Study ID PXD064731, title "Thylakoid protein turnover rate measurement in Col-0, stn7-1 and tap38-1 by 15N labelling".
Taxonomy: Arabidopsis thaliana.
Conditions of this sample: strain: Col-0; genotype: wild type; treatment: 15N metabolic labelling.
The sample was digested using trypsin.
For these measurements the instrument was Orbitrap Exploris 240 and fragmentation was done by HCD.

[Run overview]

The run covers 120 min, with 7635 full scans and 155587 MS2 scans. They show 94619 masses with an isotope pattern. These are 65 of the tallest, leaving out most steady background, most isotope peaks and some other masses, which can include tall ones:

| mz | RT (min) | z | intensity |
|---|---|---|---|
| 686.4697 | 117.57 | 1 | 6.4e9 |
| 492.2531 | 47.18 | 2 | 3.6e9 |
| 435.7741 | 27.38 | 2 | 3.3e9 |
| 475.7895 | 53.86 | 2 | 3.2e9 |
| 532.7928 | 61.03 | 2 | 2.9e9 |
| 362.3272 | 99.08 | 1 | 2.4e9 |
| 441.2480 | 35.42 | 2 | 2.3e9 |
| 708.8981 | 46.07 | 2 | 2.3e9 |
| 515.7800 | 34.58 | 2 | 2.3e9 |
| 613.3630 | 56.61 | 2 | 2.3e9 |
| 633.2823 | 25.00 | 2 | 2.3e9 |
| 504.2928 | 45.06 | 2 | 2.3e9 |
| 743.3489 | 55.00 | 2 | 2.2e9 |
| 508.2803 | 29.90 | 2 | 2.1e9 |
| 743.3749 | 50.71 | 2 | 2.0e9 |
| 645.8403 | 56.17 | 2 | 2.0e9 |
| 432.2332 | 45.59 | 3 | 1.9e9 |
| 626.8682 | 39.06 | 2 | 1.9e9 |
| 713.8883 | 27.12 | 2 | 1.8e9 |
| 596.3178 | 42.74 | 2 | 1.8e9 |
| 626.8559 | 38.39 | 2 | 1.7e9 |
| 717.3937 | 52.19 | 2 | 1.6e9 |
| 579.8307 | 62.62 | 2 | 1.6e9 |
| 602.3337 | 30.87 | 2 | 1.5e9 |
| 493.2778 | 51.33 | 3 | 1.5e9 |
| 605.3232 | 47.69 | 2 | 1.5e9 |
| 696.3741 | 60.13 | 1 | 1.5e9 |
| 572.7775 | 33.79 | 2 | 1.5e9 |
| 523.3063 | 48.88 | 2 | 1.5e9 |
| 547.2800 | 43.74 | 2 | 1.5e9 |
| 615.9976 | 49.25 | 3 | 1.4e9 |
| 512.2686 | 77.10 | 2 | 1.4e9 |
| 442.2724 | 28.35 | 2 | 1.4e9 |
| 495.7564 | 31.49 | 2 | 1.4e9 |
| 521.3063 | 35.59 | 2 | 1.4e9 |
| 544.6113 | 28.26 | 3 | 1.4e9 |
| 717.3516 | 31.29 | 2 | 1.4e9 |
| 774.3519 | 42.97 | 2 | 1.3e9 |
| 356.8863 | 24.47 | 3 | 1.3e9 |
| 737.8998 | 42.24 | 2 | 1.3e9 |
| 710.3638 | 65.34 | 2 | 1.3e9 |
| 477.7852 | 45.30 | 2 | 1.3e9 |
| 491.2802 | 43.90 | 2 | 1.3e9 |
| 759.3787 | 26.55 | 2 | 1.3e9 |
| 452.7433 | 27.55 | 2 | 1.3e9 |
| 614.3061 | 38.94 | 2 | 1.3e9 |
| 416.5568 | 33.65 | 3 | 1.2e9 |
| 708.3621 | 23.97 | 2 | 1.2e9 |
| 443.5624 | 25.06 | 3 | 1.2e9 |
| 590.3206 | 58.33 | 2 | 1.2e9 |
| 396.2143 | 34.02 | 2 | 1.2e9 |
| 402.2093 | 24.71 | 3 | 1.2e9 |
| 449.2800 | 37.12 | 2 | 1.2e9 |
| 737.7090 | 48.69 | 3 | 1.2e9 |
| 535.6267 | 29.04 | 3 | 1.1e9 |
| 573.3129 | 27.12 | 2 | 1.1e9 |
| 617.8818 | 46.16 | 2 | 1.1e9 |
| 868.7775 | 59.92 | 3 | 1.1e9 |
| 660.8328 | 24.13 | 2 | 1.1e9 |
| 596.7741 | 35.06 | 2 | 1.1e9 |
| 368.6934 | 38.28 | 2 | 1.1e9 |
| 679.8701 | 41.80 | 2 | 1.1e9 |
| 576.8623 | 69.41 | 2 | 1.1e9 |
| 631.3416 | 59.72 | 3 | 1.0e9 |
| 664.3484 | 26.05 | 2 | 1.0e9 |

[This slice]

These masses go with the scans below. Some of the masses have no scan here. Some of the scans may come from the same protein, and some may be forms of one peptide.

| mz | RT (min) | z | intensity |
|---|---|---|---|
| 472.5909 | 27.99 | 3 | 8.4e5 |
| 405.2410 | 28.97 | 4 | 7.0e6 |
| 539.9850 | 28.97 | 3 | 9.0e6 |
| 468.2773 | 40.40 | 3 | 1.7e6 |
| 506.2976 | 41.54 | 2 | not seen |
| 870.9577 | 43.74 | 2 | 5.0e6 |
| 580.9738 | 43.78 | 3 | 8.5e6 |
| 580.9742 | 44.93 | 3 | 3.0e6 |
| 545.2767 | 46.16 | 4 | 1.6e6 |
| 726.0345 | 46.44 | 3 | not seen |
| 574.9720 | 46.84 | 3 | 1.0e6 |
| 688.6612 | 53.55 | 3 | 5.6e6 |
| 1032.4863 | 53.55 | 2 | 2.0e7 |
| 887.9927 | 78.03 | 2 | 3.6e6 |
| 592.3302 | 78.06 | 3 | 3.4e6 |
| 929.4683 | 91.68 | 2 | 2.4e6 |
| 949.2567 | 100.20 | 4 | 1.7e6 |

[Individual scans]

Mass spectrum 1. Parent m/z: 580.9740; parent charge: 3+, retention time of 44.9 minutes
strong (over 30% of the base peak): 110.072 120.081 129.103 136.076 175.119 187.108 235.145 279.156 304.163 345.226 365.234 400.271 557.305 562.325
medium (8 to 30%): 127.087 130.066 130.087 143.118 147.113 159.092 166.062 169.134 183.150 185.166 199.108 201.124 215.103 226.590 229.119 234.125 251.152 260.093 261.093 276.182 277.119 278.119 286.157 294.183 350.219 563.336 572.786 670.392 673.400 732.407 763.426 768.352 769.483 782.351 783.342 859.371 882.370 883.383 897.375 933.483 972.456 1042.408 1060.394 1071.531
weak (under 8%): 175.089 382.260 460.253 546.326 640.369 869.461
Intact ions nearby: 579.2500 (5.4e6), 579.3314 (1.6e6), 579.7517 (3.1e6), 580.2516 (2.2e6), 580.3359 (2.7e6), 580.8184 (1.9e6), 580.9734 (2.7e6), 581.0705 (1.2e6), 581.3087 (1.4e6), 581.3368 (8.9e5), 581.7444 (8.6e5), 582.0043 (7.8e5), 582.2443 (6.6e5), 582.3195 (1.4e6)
Ion assignments:
175.119: y1
187.108: a2
215.103: b2
279.156: y5++
345.226: y3
460.253: y4
557.305: y5
670.392: y6
859.371: b7
972.456: b8
1071.531: b9
Possible sequences: {"DVEEEKEIVLPN(deam)GIR": "very high"}

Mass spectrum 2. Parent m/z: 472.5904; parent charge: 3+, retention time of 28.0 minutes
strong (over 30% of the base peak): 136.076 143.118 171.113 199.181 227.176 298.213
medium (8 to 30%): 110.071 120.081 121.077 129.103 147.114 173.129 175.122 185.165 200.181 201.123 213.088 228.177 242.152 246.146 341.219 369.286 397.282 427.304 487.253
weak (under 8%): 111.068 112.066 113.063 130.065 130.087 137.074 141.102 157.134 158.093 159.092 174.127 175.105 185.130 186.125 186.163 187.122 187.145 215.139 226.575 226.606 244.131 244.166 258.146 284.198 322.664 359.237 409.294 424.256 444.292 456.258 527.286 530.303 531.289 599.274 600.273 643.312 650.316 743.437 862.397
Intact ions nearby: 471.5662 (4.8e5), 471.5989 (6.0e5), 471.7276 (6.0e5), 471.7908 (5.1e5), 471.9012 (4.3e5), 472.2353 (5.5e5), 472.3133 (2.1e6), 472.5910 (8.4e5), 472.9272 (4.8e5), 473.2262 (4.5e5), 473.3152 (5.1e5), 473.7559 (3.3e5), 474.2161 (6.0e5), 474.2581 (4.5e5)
Ion assignments:
129.103: y1-H2O
130.087: y1-NH3
136.076: Y immonium
147.114: y1
244.131: y4++
258.146: y2-NH3
424.256: b4-NH3
456.258: b8-H2O++
487.253: y4
650.316: y5
862.397: y7
Possible sequences: {"KALQLPDYPDQK": "high"}

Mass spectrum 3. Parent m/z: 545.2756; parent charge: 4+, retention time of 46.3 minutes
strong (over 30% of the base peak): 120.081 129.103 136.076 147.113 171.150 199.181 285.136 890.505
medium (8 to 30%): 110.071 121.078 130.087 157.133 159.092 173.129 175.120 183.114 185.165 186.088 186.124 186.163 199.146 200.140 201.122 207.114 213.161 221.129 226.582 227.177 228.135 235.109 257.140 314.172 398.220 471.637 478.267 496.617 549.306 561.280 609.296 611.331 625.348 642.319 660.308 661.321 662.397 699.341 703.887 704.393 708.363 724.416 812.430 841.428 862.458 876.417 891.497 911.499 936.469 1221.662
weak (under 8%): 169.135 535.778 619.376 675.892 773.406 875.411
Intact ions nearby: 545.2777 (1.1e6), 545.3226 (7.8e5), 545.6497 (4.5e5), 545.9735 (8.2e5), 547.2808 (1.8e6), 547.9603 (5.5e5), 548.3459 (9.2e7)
Ion assignments:
110.071: H immonium
129.103: y1-H2O
130.087: y1-NH3
136.076: Y immonium
147.113: y1
561.280: y10++
609.296: b5
708.363: b6
773.406: y7
936.469: y8
Possible sequences: {"KSYTEVYALGQYISMSAHK selected as M+2": "high"}

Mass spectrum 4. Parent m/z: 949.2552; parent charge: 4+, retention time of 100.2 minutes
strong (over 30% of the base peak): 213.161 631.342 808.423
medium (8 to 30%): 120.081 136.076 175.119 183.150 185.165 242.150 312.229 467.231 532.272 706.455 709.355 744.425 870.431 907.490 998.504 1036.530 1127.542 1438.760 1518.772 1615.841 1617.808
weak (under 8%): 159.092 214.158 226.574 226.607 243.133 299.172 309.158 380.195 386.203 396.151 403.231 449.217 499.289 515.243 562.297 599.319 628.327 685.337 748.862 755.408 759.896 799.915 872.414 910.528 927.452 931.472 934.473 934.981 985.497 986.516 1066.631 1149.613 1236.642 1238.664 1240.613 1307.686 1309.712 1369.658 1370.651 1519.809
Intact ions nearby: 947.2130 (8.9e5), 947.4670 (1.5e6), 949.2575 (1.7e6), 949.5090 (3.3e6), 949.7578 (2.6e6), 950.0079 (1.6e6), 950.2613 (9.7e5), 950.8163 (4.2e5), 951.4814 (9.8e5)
Ion assignments:
120.081: F immonium
136.076: Y immonium
175.119: y1
185.165: a2
213.161: b2
242.150: int(LQ)
243.133: int(EL)
299.172: int(GLQ)
309.158: int(PPN)
312.229: b3
380.195: int(PPNA)
386.203: y3-NH3
403.231: y3
515.243: y4-NH3
532.272: y4
599.319: int(PPSLGF)
631.342: y5
706.455: b7
744.425: y6
759.896: y13++
799.915: y14-NH3++
808.423: y14++
907.490: y7
1036.530: y8
1066.631: b11
1149.613: y9
1236.642: y10
1238.664: b13
1307.686: y11
1309.712: b14
1438.760: b15
1518.772: y13
1615.841: y14
Possible sequences: {"VIVPPSLGFGVDGAELESGLQIPPNASLEYIVEIDR": "very high"}

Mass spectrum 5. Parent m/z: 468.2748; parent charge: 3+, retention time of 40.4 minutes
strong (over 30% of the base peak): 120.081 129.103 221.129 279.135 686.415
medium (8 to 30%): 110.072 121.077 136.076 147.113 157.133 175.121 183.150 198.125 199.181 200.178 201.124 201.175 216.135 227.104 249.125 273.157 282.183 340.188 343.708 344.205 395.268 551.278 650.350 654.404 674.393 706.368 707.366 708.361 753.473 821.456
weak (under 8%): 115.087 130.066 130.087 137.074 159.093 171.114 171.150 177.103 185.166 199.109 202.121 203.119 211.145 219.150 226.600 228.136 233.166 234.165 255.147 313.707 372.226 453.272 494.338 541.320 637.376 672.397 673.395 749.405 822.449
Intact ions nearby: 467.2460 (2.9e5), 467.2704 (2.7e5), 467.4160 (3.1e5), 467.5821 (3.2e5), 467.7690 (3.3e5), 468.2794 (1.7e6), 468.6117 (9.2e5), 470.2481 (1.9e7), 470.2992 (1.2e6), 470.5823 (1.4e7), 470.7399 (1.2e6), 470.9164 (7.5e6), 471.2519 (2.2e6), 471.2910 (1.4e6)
Ion assignments:
136.076: Y immonium
279.135: y2
541.320: b5
551.278: y5
637.376: b6-NH3
650.350: y6
654.404: b6
753.473: b7
Possible sequences: {"MKPLALVVGSKPY": "moderate"}

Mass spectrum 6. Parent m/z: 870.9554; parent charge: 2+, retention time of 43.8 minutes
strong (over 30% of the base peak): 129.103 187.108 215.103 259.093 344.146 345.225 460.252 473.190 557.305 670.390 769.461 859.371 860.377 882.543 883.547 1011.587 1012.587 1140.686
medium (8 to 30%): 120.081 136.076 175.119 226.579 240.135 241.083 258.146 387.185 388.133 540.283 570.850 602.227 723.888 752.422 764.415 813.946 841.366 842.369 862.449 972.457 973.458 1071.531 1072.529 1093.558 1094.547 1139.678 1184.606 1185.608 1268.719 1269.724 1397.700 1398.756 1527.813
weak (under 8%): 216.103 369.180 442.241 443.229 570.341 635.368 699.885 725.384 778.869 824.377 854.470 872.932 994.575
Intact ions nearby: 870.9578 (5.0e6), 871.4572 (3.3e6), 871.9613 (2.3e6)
Same neutral mass as scan 1, at another charge. Recurring here: scan 1's b7, b8, b9, y1, y3, y4, y5 and y6.
Ion assignments:
175.119: y1
187.108: a2
215.103: b2
240.135: int(EK-H2O)
241.083: int(EE-H2O)
258.146: int(EK)
259.093: int(EE)
344.146: b3
345.225: y3
388.133: int(EEE)
442.241: y4-H2O
443.229: y4-NH3
460.252: y4
473.190: b4
540.283: y5-NH3
557.305: y5
570.341: y10++
602.227: b5
670.390: y6
769.461: y7
841.366: b7-H2O
842.369: b7-H2O M+1
859.371: b7
860.377: b7 M+1
862.449: prec-NH3++
882.543: y8
883.547: y8 M+1
972.457: b8
973.458: b8 M+1
1011.587: y9
1071.531: b9
1139.678: y10
1184.606: b10
1268.719: y11
Possible sequences: {"DVEEEKEIVLPN(deam)GIR": "very high"}

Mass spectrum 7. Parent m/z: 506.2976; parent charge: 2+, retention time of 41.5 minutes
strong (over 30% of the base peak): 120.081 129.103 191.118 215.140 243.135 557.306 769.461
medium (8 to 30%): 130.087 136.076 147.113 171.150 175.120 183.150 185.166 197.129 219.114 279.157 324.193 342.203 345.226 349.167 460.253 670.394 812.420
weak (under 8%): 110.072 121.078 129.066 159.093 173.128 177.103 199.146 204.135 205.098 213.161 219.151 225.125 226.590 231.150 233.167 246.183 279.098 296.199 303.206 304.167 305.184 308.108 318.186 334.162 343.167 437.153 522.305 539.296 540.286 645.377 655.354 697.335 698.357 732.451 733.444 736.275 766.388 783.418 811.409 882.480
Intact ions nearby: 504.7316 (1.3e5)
Relative to scan 6, this peptide measures about 729.32 Da lighter. Recurring here: that scan's y1, y3, y4, y5, y6 and y7. Moved by the same mass: scan 6's b8 to 243.135 (b2 here).
Ion assignments:
175.120: y1
185.166: int(IV-CO)
213.161: int(IV)
215.140: a2
225.125: b2-H2O
243.135: b2
279.157: y5++
324.193: b3-H2O
342.203: b3
345.226: y3
460.253: y4
557.306: y5
670.394: y6
769.461: y7
Possible sequences: {"EIVLPN(deam)GIR": "very high"}

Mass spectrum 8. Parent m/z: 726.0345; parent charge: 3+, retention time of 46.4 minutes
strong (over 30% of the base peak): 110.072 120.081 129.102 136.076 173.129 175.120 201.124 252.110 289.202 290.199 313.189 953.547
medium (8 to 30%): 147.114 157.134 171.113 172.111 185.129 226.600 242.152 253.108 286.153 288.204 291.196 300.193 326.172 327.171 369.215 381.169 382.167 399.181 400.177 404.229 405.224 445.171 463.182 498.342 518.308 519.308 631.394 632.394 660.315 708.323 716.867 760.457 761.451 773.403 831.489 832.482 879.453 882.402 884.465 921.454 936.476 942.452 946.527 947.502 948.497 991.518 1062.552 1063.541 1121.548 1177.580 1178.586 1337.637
Ion assignments:
110.072: H immonium
129.102: y1-H2O
136.076: Y immonium
147.114: y1
660.315: y6
773.403: y7
936.476: y8
942.452: b8
1121.548: y10
Possible sequences: {"KSYTEVYALGQYISMSAHK": "high"}

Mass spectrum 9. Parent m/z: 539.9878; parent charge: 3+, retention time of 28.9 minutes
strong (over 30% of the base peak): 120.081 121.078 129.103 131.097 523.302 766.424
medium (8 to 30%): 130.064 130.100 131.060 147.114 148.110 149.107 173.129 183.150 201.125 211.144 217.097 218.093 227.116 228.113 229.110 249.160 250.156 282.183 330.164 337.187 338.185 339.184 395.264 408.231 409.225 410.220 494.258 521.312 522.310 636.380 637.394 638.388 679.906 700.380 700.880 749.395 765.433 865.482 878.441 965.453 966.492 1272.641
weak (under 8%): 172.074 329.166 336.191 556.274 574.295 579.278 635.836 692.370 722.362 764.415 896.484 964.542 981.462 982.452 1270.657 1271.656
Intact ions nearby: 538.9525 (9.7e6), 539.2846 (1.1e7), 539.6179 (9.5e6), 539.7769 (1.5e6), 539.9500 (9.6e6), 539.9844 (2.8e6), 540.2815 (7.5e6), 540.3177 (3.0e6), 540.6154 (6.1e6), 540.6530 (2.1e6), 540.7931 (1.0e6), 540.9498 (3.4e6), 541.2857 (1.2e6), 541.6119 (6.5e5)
Ion assignments:
129.103: y1-H2O
147.114: y1
339.184: b3-H2O
494.258: y4
523.302: b5-H2O
636.380: b6-H2O
679.906: y13++
692.370: y6-NH3
749.395: y7-NH3
766.424: y7
865.482: y8
964.542: y9
Possible sequences: {"MKPLALVVGSKPYSK": "high"}

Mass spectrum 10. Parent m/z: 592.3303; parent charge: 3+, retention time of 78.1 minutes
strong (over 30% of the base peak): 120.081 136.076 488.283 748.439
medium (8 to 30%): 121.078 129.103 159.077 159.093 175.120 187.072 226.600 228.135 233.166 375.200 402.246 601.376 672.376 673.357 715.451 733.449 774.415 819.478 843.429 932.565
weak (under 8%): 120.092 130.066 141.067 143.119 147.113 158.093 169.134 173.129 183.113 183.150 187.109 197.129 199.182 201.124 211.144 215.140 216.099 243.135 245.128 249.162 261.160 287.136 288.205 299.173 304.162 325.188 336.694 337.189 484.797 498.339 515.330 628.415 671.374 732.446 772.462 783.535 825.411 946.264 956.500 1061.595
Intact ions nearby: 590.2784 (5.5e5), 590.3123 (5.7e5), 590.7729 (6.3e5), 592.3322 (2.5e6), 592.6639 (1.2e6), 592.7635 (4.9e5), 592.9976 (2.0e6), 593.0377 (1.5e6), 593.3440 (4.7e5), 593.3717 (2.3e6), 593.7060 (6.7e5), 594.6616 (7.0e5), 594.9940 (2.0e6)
Ion assignments:
120.081: F immonium
141.067: int(AS-H2O)
158.093: y1-NH3
159.077: int(AS)
173.129: int(SL-CO)
175.120: y1
183.113: int(SL-H2O)
201.124: int(SL)
215.140: int(LE-CO)
216.099: int(SQ)
228.135: b2
233.166: int(FI-CO)
243.135: int(LE)
261.160: int(FI)
287.136: y2-NH3
299.173: b3
304.162: y2
375.200: y3
488.283: y4
601.376: y5
748.439: y6
774.415: y14++
819.478: y7
825.411: b8-H2O
843.429: b8
932.565: y8
956.500: b9
1061.595: y9
Possible sequences: {"LNASQSLELAFIIAER": "very high"}

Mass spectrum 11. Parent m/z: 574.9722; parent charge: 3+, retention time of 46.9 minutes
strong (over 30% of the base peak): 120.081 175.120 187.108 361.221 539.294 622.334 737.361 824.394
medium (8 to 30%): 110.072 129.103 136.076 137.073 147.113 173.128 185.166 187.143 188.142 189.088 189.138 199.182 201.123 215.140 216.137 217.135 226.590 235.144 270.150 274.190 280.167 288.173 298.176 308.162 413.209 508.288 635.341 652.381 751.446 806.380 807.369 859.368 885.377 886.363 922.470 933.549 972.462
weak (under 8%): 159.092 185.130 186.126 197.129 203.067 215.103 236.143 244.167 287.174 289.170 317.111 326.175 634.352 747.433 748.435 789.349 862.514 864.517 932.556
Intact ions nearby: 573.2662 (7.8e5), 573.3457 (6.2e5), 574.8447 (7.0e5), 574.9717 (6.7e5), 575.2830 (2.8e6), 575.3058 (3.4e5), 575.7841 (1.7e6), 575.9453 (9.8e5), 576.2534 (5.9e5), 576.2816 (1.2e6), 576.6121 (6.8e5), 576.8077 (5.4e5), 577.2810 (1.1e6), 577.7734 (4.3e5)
Ion assignments:
175.120: y1
187.108: a2
215.103: b2
270.150: y5++
308.162: int(LPN(-nh3))
539.294: y5
635.341: y6-NH3
652.381: y6
751.446: y7
859.368: b7
864.517: y8
972.462: b8
Possible sequences: {"DVEEEKEIVLPN(-nh3)GIR": "very low"}

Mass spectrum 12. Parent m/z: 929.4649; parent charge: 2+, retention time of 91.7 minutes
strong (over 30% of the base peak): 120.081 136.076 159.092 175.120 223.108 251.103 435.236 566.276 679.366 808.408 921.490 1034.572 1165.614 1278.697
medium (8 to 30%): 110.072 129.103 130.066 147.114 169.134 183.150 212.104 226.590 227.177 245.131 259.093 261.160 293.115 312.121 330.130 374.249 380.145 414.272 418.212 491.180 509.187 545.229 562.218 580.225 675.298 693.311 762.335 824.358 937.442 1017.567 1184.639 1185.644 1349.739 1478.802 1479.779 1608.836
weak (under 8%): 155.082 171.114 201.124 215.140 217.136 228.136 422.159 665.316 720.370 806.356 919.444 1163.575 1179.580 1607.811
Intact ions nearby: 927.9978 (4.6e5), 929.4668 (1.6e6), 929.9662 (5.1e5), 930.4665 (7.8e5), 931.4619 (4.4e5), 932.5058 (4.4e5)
Ion assignments:
136.076: Y immonium
175.120: y1
217.136: int(LM-CO)
223.108: a2
227.177: int(IL)
245.131: int(LM)
251.103: b2
259.093: int(EE)
293.115: int(YE)
312.121: int(EEA-H2O)
330.130: int(EEA)
380.145: b3
418.212: y3-NH3
422.159: int(YEE)
435.236: y3
491.180: b4-H2O
509.187: b4
562.218: b5-H2O
566.276: y4
580.225: b5
665.316: a6
675.298: b6-H2O
679.366: y5
693.311: b6
808.408: y6
824.358: b7
921.490: y7
937.442: b8
1034.572: y8
1165.614: y9
1179.580: b10
1278.697: y10
1349.739: y11
1478.802: y12
1607.811: y13
Possible sequences: {"SYEEALMILELMPYR": "very high"}

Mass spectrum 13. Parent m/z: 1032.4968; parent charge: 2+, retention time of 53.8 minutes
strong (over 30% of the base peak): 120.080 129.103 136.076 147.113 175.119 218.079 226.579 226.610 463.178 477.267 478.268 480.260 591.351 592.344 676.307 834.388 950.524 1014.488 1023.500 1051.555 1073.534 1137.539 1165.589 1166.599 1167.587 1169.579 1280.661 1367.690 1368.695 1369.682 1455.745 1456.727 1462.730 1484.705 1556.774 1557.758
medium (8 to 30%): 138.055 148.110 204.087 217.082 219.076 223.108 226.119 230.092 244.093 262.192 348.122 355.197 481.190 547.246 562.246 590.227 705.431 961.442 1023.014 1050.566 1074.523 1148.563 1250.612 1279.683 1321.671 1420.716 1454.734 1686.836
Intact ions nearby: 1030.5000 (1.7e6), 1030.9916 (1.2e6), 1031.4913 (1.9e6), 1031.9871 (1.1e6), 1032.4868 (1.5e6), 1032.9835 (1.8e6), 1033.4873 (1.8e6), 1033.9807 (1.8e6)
Ion assignments:
129.103: y1-H2O
136.076: Y immonium
147.113: y1
223.108: a2
463.178: b4-H2O
481.190: b4
562.246: b5-H2O
676.307: y6
1023.500: prec-H2O++
1073.534: y10-CH4SO
1137.539: y10
1250.612: y11
1321.671: y12
1420.716: y13-CH4SO
1484.705: y13
Possible sequences: {"SYTEVYALGQYISM(ox)SAHK": "high"}

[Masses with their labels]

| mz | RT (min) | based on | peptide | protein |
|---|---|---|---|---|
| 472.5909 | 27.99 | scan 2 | KALQLPDYPDQK | DHS2 |
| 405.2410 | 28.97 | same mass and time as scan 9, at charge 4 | MKPLALVVGSKPYSK | FKBP17-2 |
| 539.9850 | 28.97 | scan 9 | MKPLALVVGSKPYSK | FKBP17-2 |
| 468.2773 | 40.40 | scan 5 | MKPLALVVGSKPY (uncertain) | FKBP17-2, if the peptide is right |
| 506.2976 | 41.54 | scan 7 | EIVLPN(deam)GIR | FKBP17-2 |
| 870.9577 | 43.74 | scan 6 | DVEEEKEIVLPN(deam)GIR | FKBP17-2 |
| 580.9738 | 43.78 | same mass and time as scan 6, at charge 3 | DVEEEKEIVLPN(deam)GIR | FKBP17-2 |
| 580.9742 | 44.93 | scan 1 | DVEEEKEIVLPN(deam)GIR | FKBP17-2 |
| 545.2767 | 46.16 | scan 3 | KSYTEVYALGQYISMSAHK selected as M+2 | rpl22 |
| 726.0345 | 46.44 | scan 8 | KSYTEVYALGQYISMSAHK | rpl22 |
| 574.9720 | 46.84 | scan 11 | DVEEEKEIVLPN(-nh3)GIR (only a guess) | FKBP17-2, if the peptide is right |
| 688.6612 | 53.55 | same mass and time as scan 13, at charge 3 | SYTEVYALGQYISM(ox)SAHK | rpl22 |
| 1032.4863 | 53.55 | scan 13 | SYTEVYALGQYISM(ox)SAHK | rpl22 |
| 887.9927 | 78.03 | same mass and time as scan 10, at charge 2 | LNASQSLELAFIIAER | DHS2 |
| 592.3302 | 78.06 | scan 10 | LNASQSLELAFIIAER | DHS2 |
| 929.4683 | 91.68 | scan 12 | SYEEALMILELMPYR | rpl22 |
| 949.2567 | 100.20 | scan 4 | VIVPPSLGFGVDGAELESGLQIPPNASLEYIVEIDR | FKBP17-2 |

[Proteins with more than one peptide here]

- Scans 1, 4, 6, 7 and 9: 4 peptides of Peptidyl-prolyl cis-trans isomerase FKBP17-2, chloroplastic (FKBP17-2, Q9LDY5). These scans cover residues 112-126, 171-185 and 206-241 of its 247 residues. Scans 5 and 11 may belong here too.
- Scans 2 and 10: 2 peptides of Phospho-2-dehydro-3-deoxyheptonate aldolase 2, chloroplastic (DHS2, Q00218). These scans cover residues 61-72 and 475-490 of its 507 residues.
- Scans 3, 8, 12 and 13: 3 peptides of Large ribosomal subunit protein uL22c (rpl22, P56795). These scans cover residues 8-26 and 38-52 of its 160 residues.